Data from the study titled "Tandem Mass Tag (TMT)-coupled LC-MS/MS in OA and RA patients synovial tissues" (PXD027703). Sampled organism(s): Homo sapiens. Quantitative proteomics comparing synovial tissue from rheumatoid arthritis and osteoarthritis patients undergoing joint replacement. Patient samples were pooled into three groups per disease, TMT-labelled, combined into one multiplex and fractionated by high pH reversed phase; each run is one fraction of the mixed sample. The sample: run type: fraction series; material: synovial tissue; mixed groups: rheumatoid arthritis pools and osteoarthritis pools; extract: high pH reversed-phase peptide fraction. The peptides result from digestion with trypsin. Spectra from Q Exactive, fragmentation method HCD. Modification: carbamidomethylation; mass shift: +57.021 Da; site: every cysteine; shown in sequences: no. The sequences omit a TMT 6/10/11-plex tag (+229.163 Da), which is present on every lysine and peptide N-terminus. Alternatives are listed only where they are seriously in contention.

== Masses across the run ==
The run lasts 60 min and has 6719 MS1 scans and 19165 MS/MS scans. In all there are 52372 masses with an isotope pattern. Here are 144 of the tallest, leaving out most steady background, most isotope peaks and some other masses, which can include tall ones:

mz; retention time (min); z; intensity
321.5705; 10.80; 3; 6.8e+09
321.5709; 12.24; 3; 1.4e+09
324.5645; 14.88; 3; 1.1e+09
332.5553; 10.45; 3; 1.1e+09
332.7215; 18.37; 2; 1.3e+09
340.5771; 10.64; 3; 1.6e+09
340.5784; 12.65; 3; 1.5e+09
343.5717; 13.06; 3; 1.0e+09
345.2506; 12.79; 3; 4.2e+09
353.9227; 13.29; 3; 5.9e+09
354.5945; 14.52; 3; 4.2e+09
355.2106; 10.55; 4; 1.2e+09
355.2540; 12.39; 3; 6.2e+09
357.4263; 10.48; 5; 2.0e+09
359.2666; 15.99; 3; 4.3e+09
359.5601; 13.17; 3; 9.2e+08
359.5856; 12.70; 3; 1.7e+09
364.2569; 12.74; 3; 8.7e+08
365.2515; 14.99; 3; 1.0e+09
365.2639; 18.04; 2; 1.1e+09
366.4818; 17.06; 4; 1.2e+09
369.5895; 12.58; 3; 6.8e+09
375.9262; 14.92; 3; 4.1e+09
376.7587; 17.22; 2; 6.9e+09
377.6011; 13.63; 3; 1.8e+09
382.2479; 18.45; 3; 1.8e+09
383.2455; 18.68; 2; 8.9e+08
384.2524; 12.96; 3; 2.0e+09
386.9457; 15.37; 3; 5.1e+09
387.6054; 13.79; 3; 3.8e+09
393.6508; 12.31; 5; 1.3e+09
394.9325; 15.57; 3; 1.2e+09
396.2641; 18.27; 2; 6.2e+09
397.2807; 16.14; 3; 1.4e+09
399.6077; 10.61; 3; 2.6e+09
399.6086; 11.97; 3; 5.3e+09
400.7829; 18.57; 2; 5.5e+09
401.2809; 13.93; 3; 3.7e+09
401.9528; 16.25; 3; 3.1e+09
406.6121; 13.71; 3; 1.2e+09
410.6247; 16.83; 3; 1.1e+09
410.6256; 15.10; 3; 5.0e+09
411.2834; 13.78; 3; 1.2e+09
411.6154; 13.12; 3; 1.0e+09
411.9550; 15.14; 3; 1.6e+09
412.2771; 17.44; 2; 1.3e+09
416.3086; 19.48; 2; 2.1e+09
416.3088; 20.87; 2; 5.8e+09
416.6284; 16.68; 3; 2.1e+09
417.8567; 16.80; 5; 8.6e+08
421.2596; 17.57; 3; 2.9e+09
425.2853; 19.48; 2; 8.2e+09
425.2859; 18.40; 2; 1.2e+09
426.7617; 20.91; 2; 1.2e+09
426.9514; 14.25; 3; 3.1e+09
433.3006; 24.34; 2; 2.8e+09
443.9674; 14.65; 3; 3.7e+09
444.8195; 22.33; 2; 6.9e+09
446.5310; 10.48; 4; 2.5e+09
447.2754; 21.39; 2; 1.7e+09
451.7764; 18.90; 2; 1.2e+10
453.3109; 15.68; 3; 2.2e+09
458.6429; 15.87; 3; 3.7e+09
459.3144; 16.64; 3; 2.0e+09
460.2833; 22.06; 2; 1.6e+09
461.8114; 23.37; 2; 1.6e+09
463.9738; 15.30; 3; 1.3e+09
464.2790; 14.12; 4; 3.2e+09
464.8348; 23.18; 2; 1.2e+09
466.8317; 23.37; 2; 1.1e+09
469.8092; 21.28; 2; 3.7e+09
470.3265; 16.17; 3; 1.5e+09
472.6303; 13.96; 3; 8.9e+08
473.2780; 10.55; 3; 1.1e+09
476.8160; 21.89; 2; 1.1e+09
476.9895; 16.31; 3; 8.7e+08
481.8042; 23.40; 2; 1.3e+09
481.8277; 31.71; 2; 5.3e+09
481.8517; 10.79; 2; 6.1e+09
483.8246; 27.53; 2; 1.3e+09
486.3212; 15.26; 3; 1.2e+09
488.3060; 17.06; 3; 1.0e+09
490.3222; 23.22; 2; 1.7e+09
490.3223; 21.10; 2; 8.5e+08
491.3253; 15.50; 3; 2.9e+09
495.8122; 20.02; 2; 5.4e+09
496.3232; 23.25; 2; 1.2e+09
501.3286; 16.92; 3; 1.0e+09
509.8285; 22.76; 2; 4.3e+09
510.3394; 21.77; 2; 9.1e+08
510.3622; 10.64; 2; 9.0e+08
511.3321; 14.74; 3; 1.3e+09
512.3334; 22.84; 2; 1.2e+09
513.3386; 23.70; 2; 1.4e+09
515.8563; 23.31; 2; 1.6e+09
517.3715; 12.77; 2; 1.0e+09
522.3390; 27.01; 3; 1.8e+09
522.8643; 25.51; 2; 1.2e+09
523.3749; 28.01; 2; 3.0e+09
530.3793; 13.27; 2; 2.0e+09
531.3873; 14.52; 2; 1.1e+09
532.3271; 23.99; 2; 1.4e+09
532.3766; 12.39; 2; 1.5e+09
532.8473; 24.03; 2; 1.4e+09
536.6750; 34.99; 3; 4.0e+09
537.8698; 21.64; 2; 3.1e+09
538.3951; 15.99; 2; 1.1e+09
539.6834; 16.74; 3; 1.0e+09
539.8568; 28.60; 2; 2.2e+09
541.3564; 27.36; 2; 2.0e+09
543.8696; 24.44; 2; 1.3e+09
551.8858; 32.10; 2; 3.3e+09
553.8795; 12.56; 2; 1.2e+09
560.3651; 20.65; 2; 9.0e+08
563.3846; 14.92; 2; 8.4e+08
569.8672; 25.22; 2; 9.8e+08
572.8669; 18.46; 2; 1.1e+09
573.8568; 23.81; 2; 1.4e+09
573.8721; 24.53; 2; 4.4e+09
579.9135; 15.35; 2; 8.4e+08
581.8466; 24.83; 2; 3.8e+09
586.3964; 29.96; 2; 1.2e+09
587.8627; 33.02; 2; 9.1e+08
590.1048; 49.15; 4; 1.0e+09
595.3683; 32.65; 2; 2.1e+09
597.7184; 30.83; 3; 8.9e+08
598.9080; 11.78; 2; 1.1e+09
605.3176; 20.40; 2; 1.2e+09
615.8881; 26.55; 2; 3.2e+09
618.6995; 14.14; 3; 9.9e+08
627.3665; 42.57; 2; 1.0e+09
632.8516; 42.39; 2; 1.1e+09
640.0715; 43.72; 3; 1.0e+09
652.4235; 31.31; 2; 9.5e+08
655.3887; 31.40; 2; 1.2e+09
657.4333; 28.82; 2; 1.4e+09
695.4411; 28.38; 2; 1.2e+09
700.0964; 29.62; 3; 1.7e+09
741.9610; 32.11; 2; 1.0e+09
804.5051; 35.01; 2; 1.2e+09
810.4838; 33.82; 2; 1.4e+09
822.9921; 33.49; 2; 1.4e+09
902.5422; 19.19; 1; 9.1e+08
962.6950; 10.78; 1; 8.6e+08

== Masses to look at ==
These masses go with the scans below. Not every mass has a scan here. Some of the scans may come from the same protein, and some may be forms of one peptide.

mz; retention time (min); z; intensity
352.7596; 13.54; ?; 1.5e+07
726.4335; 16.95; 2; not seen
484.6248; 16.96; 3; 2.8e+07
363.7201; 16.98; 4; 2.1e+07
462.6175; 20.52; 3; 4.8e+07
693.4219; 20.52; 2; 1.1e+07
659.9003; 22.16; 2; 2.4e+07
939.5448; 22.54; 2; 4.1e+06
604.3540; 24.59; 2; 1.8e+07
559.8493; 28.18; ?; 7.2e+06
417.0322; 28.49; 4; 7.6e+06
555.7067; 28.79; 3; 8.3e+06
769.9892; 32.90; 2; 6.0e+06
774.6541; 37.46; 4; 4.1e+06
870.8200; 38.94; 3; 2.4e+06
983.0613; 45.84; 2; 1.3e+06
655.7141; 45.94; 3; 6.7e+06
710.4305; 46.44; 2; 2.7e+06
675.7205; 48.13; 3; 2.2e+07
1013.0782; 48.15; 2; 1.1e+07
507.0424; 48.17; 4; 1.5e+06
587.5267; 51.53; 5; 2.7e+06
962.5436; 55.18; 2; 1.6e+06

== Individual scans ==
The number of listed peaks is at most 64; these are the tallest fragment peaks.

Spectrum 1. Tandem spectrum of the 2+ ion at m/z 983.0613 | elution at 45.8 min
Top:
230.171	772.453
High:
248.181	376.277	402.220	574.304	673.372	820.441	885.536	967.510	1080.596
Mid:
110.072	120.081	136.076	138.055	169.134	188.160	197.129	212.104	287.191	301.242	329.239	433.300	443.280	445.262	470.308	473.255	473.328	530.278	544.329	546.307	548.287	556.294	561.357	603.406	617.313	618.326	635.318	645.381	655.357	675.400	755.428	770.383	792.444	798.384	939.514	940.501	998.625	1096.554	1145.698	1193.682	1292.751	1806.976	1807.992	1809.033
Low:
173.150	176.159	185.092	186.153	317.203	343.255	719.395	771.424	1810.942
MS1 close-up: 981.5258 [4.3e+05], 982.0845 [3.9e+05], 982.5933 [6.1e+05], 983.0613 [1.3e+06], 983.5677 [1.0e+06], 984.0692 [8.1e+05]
Ion assignments: [(376.277, "y1 +K"), (433.300, "y2 +G"), (561.357, "y3 +Q"), (675.400, "y4 +N"), (772.453, "y5 +P"), (885.536, "y6 +L"), (998.625, "y7 +I"), (1145.698, "y8 +F"), (1292.751, "y9 +F"), (287.191, "b1 +G"), (402.220, "b2 +D"), (473.255, "b3 +A"), (574.304, "b4 +T"), (673.372, "b5 +V"), (820.441, "b6 +F"), (967.510, "b7 +F"), (1080.596, "b8 +I"), (1193.682, "b9 +L"), (544.329, "y3-NH3"), (755.428, "y5-NH3"), (556.294, "b4-H2O"), (655.357, "b5-H2O"), (445.262, "a3"), (546.307, "a4"), (645.381, "a5"), (792.444, "a6"), (939.514, "a7"), (212.104, "int PN"), (120.081, "immonium F"), (230.171, "intact tag")]
What it could be:
* GDATVFFILPNQGK	90%

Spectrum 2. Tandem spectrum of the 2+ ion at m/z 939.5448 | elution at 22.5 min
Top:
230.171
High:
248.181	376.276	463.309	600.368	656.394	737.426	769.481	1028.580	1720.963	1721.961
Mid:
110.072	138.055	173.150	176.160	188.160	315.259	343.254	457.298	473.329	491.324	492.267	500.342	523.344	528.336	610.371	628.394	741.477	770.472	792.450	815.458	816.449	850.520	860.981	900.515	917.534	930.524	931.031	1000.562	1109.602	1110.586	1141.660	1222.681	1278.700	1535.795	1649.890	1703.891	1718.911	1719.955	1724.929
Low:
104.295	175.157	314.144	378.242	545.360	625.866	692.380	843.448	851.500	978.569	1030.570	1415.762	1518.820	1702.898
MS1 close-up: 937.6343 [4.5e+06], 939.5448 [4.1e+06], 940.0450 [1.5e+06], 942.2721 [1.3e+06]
Ion assignments: [(376.276, "y1 +K"), (463.309, "y2 +S"), (600.368, "y3 +H"), (737.426, "y4 +H"), (850.520, "y5 +L"), (978.569, "y6 +Q"), (1109.602, "y7 +M"), (1222.681, "y8 +I"), (343.254, "b1 +I"), (457.298, "b2 +N"), (528.336, "b3 +A"), (656.394, "b4 +Q"), (769.481, "b5 +I"), (900.515, "b6 +M"), (1028.580, "b7 +Q"), (1141.660, "b8 +L"), (1415.762, "b10 +HH"), (1518.820, "y11-NH3"), (315.259, "a1"), (500.342, "a3"), (628.394, "a4"), (741.477, "a5"), (931.031, "prec-NH3^2"), (314.144, "int NAQ"), (110.072, "immonium H"), (230.171, "intact tag")]
What it could be:
* INAQIMQLHHSK	99%

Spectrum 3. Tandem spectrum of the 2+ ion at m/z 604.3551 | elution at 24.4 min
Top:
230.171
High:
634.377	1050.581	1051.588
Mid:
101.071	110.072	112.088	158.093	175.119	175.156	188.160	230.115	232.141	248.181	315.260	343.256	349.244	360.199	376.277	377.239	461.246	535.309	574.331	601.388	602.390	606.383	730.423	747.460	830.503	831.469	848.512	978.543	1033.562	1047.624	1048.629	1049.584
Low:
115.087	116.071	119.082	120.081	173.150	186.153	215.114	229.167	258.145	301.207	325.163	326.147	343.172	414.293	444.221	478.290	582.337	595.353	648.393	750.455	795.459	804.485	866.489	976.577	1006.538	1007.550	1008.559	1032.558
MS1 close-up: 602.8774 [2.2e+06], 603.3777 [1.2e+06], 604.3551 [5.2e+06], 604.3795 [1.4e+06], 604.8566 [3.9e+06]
Ion assignments: [(175.119, "y1 +R"), (232.141, "y2 +G"), (360.199, "y3 +Q"), (461.246, "y4 +T"), (574.331, "y5 +I"), (730.423, "y7 +GV"), (831.469, "y8 +T"), (377.239, "b1 +F"), (478.290, "b2 +T"), (535.309, "b3 +G"), (634.377, "b4 +V"), (747.460, "b5 +I"), (848.512, "b6 +T"), (976.577, "b7 +Q"), (158.093, "y1-NH3"), (215.114, "y2-NH3"), (343.172, "y3-NH3"), (444.221, "y4-NH3"), (830.503, "b6-H2O"), (349.244, "a1"), (606.383, "a4"), (595.353, "prec-H2O^2"), (258.145, "int TGV"), (101.071, "immonium Q"), (112.088, "immonium R-NH3"), (120.081, "immonium F"), (230.171, "intact tag")]
What it could be:
* FTGVITQGR	99%

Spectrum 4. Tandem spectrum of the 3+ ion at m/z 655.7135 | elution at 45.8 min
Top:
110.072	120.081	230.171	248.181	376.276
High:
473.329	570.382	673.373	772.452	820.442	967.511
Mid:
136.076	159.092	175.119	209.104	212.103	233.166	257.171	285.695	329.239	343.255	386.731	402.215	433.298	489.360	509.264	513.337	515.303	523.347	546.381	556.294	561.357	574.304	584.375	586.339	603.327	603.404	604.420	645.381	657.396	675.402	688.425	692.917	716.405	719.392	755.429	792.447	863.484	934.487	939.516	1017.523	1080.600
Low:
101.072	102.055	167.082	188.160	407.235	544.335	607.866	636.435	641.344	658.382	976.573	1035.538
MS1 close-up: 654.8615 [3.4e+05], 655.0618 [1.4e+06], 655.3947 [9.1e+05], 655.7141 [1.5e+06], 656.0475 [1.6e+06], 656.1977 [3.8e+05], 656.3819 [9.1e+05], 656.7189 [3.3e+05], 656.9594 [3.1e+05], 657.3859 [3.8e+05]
The same neutral mass as scan 1, at another charge and at about the same time. Shared peaks include scan 1's b6, b7, b8, y1, y2, y3, y4 and y5.
Ion assignments: [(376.276, "y1 +K"), (433.298, "y2 +G"), (561.357, "y3 +Q"), (675.402, "y4 +N"), (772.452, "y5 +P"), (386.731, "y5^2"), (402.215, "b2 +GD"), (574.304, "b4 +AT"), (673.373, "b5 +V"), (820.442, "b6 +F"), (967.511, "b7 +F"), (1080.600, "b8 +I"), (544.335, "y3-NH3"), (755.429, "y5-NH3"), (556.294, "b4-H2O"), (645.381, "a5"), (792.447, "a6"), (939.516, "a7"), (212.103, "int PN"), (101.072, "immonium Q"), (120.081, "immonium F"), (230.171, "intact tag")]
What it could be:
* GDATVFFILPNQGK	99%

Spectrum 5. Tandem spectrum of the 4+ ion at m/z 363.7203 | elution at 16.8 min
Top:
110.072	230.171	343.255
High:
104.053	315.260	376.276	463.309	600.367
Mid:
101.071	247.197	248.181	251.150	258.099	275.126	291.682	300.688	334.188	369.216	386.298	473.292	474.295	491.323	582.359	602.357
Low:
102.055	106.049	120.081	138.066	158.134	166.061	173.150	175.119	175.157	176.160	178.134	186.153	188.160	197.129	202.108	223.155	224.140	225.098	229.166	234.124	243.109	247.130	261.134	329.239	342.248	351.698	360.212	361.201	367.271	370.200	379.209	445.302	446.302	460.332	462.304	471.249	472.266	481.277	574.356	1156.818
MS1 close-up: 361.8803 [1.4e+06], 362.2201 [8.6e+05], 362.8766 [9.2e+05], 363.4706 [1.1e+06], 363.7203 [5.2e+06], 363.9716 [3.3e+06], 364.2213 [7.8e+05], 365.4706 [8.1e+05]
Relative to scan 2, the neutral mass is about 426.22 Da lighter. Shared peaks include scan 2's b1, y1, y2 and y3. Moved by the same mass: that scan's b6 to 474.295 (b2 here), b7 to 602.357 (b3 here).
Ion assignments: [(376.276, "y1 +K"), (463.309, "y2 +S"), (600.367, "y3 +H"), (300.688, "y3^2"), (369.216, "y4^2 +H"), (343.255, "b1 +I"), (474.295, "b2 +M"), (602.357, "b3 +Q"), (445.302, "y2-H2O"), (223.155, "y2-H2O^2"), (582.359, "y3-H2O"), (291.682, "y3-H2O^2"), (360.212, "y4-H2O^2"), (481.277, "y6-NH3^2"), (315.260, "a1"), (446.302, "a2"), (574.356, "a3"), (225.098, "int HS"), (247.130, "int HH-CO"), (251.150, "int LH"), (275.126, "int HH"), (379.209, "int QLH"), (101.071, "immonium Q"), (104.053, "immonium M"), (110.072, "immonium H"), (230.171, "intact tag")]
What it could be:
* IMQLHHSK	99%

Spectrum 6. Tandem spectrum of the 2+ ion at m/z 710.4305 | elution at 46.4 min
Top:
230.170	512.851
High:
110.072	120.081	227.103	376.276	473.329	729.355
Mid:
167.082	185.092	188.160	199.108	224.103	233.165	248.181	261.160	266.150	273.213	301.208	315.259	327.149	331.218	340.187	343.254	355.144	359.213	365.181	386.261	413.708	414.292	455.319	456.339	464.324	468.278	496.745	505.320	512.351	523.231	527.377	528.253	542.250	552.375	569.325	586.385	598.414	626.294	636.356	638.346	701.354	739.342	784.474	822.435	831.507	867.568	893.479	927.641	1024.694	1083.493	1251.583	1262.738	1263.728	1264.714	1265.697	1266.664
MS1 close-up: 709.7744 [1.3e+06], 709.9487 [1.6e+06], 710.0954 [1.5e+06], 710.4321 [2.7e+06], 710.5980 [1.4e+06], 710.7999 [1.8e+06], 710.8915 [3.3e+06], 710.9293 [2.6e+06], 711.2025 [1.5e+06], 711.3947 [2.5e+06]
Ion assignments: [(376.276, "y1 +K"), (505.320, "y2 +E"), (636.356, "y3 +M"), (822.435, "y4 +W"), (893.479, "y5 +A"), (301.208, "b1 +A"), (414.292, "b2 +I"), (527.377, "b3 +I"), (598.414, "b4 +A"), (273.213, "a1"), (230.170, "intact tag")]
What it could be:
* AIIAWMEK	90%

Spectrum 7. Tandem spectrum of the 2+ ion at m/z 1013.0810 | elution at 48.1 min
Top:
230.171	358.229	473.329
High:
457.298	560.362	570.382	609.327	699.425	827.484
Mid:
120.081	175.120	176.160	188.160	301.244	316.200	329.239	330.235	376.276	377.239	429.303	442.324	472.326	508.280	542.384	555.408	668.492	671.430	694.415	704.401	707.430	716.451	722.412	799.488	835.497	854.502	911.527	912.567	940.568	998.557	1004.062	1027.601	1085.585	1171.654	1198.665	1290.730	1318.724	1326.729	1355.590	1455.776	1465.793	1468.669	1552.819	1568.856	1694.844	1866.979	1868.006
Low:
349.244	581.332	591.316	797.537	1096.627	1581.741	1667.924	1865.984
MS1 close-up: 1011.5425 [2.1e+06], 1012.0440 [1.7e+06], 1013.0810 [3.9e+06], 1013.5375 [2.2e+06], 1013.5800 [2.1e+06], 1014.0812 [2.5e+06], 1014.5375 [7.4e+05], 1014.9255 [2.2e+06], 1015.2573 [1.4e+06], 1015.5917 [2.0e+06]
Ion assignments: [(376.276, "y1 +K"), (473.329, "y2 +P"), (560.362, "y3 +S"), (707.430, "y4 +F"), (854.502, "y5 +F"), (911.527, "y6 +G"), (998.557, "y7 +S"), (1085.585, "y8 +S"), (1198.665, "y9 +L"), (1326.729, "y10 +Q"), (1455.776, "y11 +E"), (1568.856, "y12 +I"), (1667.924, "y13 +V"), (358.229, "b1 +Q"), (457.298, "b2 +V"), (570.382, "b3 +I"), (699.425, "b4 +E"), (827.484, "b5 +Q"), (940.568, "b6 +L"), (1027.601, "b7 +S"), (1171.654, "b9 +SG"), (1318.724, "b10 +F"), (1465.793, "b11 +F"), (1552.819, "b12 +S"), (1096.627, "b8-H2O"), (330.235, "a1"), (429.303, "a2"), (542.384, "a3"), (671.430, "a4"), (799.488, "a5"), (912.567, "a6"), (1290.730, "a10"), (1004.062, "prec-H2O^2"), (120.081, "immonium F"), (230.171, "intact tag")]
What it could be:
* QVIEQLSSGFFSPK	99%

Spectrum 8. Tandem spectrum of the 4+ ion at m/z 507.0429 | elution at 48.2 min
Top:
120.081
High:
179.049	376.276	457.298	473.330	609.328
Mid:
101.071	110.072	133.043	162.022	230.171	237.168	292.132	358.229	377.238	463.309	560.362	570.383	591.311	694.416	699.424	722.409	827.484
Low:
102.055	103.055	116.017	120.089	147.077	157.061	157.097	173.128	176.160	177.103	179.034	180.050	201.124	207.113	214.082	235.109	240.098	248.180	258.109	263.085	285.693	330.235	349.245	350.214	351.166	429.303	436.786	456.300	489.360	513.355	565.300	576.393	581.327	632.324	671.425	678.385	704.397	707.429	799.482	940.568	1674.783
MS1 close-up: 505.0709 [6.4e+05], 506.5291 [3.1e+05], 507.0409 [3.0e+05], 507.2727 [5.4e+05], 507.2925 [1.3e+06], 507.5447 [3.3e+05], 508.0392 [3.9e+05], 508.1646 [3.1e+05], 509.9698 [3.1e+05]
The same neutral mass as scan 7, in a different charge state and at about the same time. The peaks in common include scan 7's b3, b4, b5, b6, y1, y2, y3 and y4.
Ion assignments: [(376.276, "y1 +K"), (473.330, "y2 +P"), (237.168, "y2^2"), (560.362, "y3 +S"), (707.429, "y4 +F"), (358.229, "b1 +Q"), (457.298, "b2 +V"), (570.383, "b3 +I"), (699.424, "b4 +E"), (827.484, "b5 +Q"), (940.568, "b6 +L"), (456.300, "y2-NH3"), (330.235, "a1"), (429.303, "a2"), (671.425, "a4"), (173.128, "int LS-CO"), (201.124, "int LS"), (207.113, "int FS-CO"), (235.109, "int FS"), (240.098, "int EQ-H2O"), (258.109, "int EQ"), (292.132, "int SGF"), (101.071, "immonium Q"), (102.055, "immonium E"), (120.081, "immonium F"), (230.171, "intact tag")]
What it could be:
* QVIEQLSSGFFSPK	99%

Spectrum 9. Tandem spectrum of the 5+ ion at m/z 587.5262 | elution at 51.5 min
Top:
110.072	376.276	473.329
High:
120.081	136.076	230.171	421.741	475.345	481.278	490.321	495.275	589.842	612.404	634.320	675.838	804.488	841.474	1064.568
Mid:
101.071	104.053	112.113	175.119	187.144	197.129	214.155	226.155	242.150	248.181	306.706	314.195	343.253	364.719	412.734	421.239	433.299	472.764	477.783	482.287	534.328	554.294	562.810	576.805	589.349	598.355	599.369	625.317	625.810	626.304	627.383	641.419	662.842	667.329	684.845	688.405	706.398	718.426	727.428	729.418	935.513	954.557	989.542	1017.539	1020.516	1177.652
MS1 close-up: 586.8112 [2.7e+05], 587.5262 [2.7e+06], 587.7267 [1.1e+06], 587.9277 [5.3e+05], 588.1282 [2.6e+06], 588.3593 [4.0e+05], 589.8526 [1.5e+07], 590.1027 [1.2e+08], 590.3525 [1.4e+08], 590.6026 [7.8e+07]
Ion assignments: [(376.276, "y1 +K"), (475.345, "y2 +V"), (612.404, "y3 +H"), (306.706, "y3^2"), (727.428, "y4 +D"), (841.474, "y5 +N"), (421.239, "y5^2"), (954.557, "y6 +I"), (477.783, "y6^2"), (534.328, "y7^2 +L"), (598.355, "y8^2 +Q"), (343.253, "b1 +L"), (490.321, "b2 +F"), (627.383, "b3 +H"), (314.195, "b3^2"), (364.719, "b4^2 +T"), (421.741, "b5^2 +N"), (989.542, "b6 +F"), (495.275, "b6^2"), (576.805, "b7^2 +Y"), (634.320, "b8^2 +D"), (684.845, "b9^2 +T"), (589.349, "y8-H2O^2"), (589.842, "y8-NH3^2"), (412.734, "b5-H2O^2"), (625.317, "b8-H2O^2"), (625.810, "b8-NH3^2"), (675.838, "b9-H2O^2"), (214.155, "int IQ-CO"), (242.150, "int IQ"), (101.071, "immonium Q"), (110.072, "immonium H"), (120.081, "immonium F"), (136.076, "immonium Y"), (230.171, "intact tag")]
What it could be:
* LFHTNFYDTVGTIQLINDHVK	99%

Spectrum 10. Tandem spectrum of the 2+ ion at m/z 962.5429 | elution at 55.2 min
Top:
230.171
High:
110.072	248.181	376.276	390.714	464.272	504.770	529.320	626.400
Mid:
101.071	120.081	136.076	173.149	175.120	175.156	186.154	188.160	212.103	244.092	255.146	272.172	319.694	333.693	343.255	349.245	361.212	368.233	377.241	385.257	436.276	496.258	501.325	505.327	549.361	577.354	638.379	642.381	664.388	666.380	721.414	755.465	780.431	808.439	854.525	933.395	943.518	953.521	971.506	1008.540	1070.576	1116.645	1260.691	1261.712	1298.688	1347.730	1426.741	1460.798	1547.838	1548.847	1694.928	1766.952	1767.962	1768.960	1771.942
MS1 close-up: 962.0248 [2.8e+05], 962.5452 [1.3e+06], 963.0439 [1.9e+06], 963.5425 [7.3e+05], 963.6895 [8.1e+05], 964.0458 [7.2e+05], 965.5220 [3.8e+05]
Ion assignments: [(175.120, "y1 +R"), (272.172, "y2 +P"), (385.257, "y3 +L"), (626.400, "y5 +QI"), (1116.645, "y9"), (1260.691, "y11 +GS"), (1347.730, "y12 +S"), (1547.838, "y14 +SI"), (377.241, "b1 +F"), (464.272, "b2 +S"), (577.354, "b3 +I"), (664.388, "b4 +S"), (721.414, "b5 +G"), (808.439, "b6 +S"), (971.506, "b7 +Y"), (1070.576, "b8 +V"), (1298.688, "b10 +LD"), (1426.741, "b11 +Q"), (255.146, "y2-NH3"), (368.233, "y3-NH3"), (349.245, "a1"), (436.276, "a2"), (549.361, "a3"), (943.518, "a7"), (244.092, "int DQ"), (101.071, "immonium Q"), (120.081, "immonium F"), (136.076, "immonium Y"), (230.171, "intact tag"), (1548.847, "y14 M+1")]
What it could be:
* FSISGSYVLDQILPR	99%

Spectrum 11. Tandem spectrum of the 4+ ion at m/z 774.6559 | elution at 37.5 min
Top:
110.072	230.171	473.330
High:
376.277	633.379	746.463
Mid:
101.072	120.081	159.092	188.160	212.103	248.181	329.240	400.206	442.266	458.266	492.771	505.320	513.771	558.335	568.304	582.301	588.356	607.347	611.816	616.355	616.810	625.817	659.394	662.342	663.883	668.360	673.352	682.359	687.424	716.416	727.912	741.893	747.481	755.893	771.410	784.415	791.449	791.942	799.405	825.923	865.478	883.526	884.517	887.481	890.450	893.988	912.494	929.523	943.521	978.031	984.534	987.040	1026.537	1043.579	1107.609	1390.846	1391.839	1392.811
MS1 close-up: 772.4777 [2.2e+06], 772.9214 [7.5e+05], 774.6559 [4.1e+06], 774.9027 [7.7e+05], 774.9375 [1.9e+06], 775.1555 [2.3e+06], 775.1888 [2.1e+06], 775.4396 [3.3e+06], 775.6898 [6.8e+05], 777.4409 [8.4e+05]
Ion assignments: [(376.277, "y1 +K"), (473.330, "y2 +P"), (659.394, "y4 +GE"), (716.416, "y5 +G"), (887.481, "y7 +NG"), (984.534, "y8 +P"), (492.771, "y8^2"), (662.342, "b5"), (799.405, "b6 +H"), (400.206, "b6^2"), (912.494, "b7 +I"), (1026.537, "b8 +N"), (513.771, "b8^2"), (582.301, "b9^2 +H"), (625.817, "b10^2 +S"), (682.359, "b11^2 +I"), (755.893, "b12^2 +F"), (784.415, "y13-H2O^2"), (616.810, "b10-H2O^2"), (673.352, "b11-H2O^2"), (890.450, "b14-H2O^2"), (771.410, "a6"), (212.103, "int PN"), (110.072, "immonium H"), (120.081, "immonium F"), (159.092, "immonium W"), (230.171, "intact tag")]
What it could be:
* FNGGGHINHSIFWTNLSPNGGGEPK	99%

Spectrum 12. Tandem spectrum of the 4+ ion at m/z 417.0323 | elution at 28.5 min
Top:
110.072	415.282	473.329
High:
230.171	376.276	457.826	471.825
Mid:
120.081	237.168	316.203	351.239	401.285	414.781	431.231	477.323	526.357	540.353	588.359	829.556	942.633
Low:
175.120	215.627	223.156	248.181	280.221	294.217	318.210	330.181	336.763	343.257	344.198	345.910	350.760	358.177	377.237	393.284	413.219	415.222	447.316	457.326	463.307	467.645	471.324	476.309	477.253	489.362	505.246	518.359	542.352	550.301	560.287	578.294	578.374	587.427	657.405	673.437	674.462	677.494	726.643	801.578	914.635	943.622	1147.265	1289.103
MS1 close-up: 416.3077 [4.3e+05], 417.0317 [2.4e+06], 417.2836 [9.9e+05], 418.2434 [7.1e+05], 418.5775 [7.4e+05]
Ion assignments: [(376.276, "y1 +K"), (473.329, "y2 +P"), (237.168, "y2^2"), (587.427, "b1 +K"), (294.217, "b1^2"), (350.760, "b2^2 +L"), (829.556, "b3 +E"), (415.282, "b3^2"), (942.633, "b4 +L"), (471.825, "b4^2"), (540.353, "b5^2 +H"), (463.307, "b4-NH3^2"), (110.072, "immonium H"), (230.171, "intact tag")]
What it could be:
* KLELHLPK	99%

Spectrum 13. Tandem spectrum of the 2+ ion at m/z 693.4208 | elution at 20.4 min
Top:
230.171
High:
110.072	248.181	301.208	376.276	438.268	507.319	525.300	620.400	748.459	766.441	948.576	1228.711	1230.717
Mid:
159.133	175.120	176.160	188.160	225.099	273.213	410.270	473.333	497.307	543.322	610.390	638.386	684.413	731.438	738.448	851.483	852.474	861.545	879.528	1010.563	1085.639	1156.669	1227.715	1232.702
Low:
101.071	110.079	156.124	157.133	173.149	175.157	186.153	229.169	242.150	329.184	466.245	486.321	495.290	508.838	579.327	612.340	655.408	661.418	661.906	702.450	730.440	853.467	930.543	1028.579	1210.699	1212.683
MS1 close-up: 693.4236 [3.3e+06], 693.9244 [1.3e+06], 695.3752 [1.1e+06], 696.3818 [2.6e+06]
Ion assignments: [(376.276, "y1 +K"), (507.319, "y2 +M"), (620.400, "y3 +I"), (748.459, "y4 +Q"), (861.545, "y5 +I"), (948.576, "y6 +S"), (1085.639, "y7 +H"), (543.322, "y7^2"), (301.208, "b1 +A"), (438.268, "b2 +H"), (525.300, "b3 +S"), (638.386, "b4 +I"), (766.441, "b5 +Q"), (879.528, "b6 +I"), (1010.563, "b7 +M"), (731.438, "y4-NH3"), (273.213, "a1"), (410.270, "a2"), (497.307, "a3"), (610.390, "a4"), (738.448, "a5"), (684.413, "prec-H2O^2"), (225.099, "int HS"), (242.150, "int IQ"), (329.184, "int SIQ"), (466.245, "int HSIQ"), (101.071, "immonium Q"), (110.072, "immonium H"), (230.171, "intact tag")]
What it could be:
* AHSIQIMK	99%

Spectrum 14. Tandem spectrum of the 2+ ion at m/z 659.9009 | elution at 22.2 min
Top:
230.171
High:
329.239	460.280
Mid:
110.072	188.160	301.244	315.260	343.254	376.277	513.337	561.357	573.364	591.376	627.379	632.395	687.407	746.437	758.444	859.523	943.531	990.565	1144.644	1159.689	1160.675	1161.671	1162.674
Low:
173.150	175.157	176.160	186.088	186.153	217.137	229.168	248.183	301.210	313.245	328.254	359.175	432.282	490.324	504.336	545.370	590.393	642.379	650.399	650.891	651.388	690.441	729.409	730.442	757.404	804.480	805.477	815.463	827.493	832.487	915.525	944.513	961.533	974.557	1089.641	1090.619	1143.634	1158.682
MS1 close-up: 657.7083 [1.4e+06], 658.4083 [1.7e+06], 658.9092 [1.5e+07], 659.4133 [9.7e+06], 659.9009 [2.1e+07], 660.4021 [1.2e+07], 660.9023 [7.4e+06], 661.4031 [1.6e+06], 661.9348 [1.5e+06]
Ion assignments: [(376.277, "y1 +K"), (504.336, "y2 +Q"), (561.357, "y3 +G"), (632.395, "y4 +A"), (746.437, "y5 +N"), (859.523, "y6 +L"), (990.565, "y7 +M"), (329.239, "b1 +V"), (460.280, "b2 +M"), (573.364, "b3 +L"), (687.407, "b4 +N"), (758.444, "b5 +A"), (815.463, "b6 +G"), (943.531, "b7 +Q"), (729.409, "y5-NH3"), (301.244, "a1"), (432.282, "a2"), (545.370, "a3"), (915.525, "a7"), (650.891, "prec-H2O^2"), (651.388, "prec-NH3^2"), (186.088, "int NA"), (359.175, "int MLN"), (230.171, "intact tag")]
What it could be:
* VMLNAGQK	99%

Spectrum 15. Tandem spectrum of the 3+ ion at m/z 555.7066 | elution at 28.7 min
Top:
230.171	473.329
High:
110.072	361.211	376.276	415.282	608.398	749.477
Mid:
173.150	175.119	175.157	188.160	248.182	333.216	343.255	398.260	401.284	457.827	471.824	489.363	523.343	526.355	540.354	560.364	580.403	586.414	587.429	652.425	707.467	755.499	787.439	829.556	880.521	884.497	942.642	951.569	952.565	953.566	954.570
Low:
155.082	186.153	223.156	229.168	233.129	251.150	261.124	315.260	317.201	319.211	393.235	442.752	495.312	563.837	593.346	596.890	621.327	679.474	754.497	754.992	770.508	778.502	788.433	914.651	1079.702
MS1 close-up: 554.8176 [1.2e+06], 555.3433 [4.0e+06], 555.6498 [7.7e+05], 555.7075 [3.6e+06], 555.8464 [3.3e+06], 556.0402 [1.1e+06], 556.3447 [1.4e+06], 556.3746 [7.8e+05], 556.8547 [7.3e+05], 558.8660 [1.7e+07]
The same neutral mass as scan 12, in a different charge state and at about the same time. Recurring here: that scan's b1, b3, b3^2, b4, b4^2, b5^2, y1 and y2.
Ion assignments: [(376.276, "y1 +K"), (473.329, "y2 +P"), (586.414, "y3 +L"), (587.429, "b1 +K"), (829.556, "b3 +LE"), (415.282, "b3^2"), (942.642, "b4 +L"), (471.824, "b4^2"), (1079.702, "b5 +H"), (540.354, "b5^2"), (596.890, "b6^2 +L"), (914.651, "a4"), (110.072, "immonium H"), (230.171, "intact tag")]
What it could be:
* KLELHLPK	99%

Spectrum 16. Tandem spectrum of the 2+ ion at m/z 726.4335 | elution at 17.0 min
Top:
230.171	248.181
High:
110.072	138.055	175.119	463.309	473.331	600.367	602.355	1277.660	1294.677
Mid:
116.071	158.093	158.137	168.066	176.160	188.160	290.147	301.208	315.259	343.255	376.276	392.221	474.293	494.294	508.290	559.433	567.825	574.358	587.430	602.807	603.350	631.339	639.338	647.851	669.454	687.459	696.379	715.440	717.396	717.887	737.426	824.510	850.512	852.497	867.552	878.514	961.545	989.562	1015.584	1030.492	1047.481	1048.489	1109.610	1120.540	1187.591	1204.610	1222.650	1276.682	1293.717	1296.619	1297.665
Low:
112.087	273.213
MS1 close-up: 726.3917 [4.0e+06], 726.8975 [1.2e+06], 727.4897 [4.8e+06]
The same neutral mass as scan 5, at another charge and at about the same time. The peaks in common include that scan's b1, b2, b3, y1, y2 and y3.
Ion assignments: [(376.276, "y1 +K"), (463.309, "y2 +S"), (600.367, "y3 +H"), (737.426, "y4 +H"), (850.512, "y5 +L"), (1109.610, "y7 +MQ"), (343.255, "b1 +I"), (474.293, "b2 +M"), (602.355, "b3 +Q"), (715.440, "b4 +L"), (852.497, "b5 +H"), (989.562, "b6 +H"), (961.545, "y6-NH3"), (315.259, "a1"), (574.358, "a3"), (110.072, "immonium H"), (230.171, "intact tag")]
What it could be:
* IMQLHHSK	99%

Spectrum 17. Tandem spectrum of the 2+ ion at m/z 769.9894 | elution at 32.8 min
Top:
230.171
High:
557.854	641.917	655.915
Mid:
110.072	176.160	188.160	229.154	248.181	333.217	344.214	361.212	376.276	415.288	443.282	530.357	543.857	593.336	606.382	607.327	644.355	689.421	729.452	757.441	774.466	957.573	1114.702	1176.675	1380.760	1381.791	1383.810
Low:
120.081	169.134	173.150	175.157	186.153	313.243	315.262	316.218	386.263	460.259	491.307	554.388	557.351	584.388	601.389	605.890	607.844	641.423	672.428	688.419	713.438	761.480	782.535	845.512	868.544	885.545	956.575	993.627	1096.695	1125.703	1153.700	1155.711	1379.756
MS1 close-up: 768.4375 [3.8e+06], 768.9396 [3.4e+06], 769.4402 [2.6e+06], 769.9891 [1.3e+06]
Ion assignments: [(229.154, "y2 +PL"), (782.535, "y5 +KPV"), (1096.695, "y8 +SNL"), (344.214, "b1 +N"), (443.282, "b2 +V"), (644.355, "b4 +SN"), (757.441, "b5 +L"), (1114.702, "b6 +K"), (557.854, "b6^2"), (606.382, "b7^2 +P"), (655.915, "b8^2 +V"), (316.218, "a1"), (415.288, "a2"), (729.452, "a5"), (761.480, "prec-NH3^2"), (554.388, "int KPV"), (672.428, "int SNLK"), (230.171, "intact tag")]
What it could be:
* NVSNLKPVPL	99%

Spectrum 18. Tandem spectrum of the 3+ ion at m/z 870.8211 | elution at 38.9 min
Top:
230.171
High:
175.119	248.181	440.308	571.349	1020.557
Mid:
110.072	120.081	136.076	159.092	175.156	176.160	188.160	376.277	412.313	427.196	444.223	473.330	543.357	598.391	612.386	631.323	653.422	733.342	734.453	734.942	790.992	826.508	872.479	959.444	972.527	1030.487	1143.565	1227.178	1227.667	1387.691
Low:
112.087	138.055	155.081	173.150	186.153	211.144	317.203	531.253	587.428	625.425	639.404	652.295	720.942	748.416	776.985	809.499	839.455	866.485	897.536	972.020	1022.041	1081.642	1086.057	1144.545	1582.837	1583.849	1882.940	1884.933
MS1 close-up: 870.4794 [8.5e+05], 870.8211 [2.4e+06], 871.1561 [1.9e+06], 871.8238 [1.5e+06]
Ion assignments: [(175.119, "y1 +R"), (444.223, "y4 +PGD"), (531.253, "y5 +S"), (733.342, "y7 +TT"), (959.444, "y9 +PE"), (1030.487, "y10 +A"), (1143.565, "y11 +L"), (1387.691, "y13 +PF"), (972.020, "y16^2 +PTK"), (1020.557, "y17^2 +P"), (1086.057, "y18^2 +M"), (440.308, "b2 +PL"), (571.349, "b3 +M"), (612.386, "b7^2"), (734.453, "b9^2 +PF"), (790.992, "b10^2 +L"), (826.508, "b11^2 +A"), (427.196, "y4-NH3"), (412.313, "a2"), (543.357, "a3"), (155.081, "int PG"), (653.422, "int PPTK"), (897.536, "int PPTKPF"), (112.087, "immonium R-NH3"), (120.081, "immonium F"), (230.171, "intact tag"), (972.527, "y16^2 M+1")]
What it could be:
* PLMPPTKPFLAPETTSPGDR	99%

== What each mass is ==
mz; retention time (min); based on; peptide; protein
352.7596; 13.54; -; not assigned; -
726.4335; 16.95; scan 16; IMQLHHSK; SOD2
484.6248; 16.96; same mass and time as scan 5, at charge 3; IMQLHHSK; SOD2
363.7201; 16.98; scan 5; IMQLHHSK; SOD2
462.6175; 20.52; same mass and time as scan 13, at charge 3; AHSIQIMK; RPL18A
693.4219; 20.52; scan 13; AHSIQIMK; RPL18A
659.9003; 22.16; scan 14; VMLNAGQK; TNS1
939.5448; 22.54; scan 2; INAQIMQLHHSK; SOD2
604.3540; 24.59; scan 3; FTGVITQGR; AEBP1 (or a close relative)
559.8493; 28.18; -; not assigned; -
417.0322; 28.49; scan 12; KLELHLPK; SERPINA4
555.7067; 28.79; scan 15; KLELHLPK; SERPINA4
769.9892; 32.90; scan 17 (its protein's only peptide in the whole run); NVSNLKPVPL; SCCPDH (rests on one peptide)
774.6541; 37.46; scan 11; FNGGGHINHSIFWTNLSPNGGGEPK; SOD2
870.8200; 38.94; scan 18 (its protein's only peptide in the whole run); PLMPPTKPFLAPETTSPGDR; PLEKHO2 (rests on one peptide)
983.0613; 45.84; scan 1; GDATVFFILPNQGK; SERPINA4
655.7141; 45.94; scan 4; GDATVFFILPNQGK; SERPINA4
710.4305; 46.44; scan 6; AIIAWMEK; AEBP1
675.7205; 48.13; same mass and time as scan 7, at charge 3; QVIEQLSSGFFSPK; PYGM
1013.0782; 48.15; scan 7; QVIEQLSSGFFSPK; PYGM
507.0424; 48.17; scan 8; QVIEQLSSGFFSPK; PYGM
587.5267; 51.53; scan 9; LFHTNFYDTVGTIQLINDHVK; SERPINA4
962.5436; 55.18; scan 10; FSISGSYVLDQILPR; SERPINA4

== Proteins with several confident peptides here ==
- Scans 1, 4, 9, 10, 12 and 15: 4 peptides of Kallistatin (SERPINA4, P29622). These scans cover residues 167-187, 272-285 and 313-335 of its 427 residues.
- Scans 2, 5, 11 and 16: 3 peptides of Superoxide dismutase [Mn], mitochondrial (SOD2, P04179). These scans cover residues 42-53 and 90-114 of its 222 residues.
- Scans 3 and 6: 2 peptides of Adipocyte enhancer-binding protein 1 (AEBP1, Q8IUX7). These scans cover residues 454-462 and 746-753 of its 1158 residues. 1 of the peptides could also come from a close relative.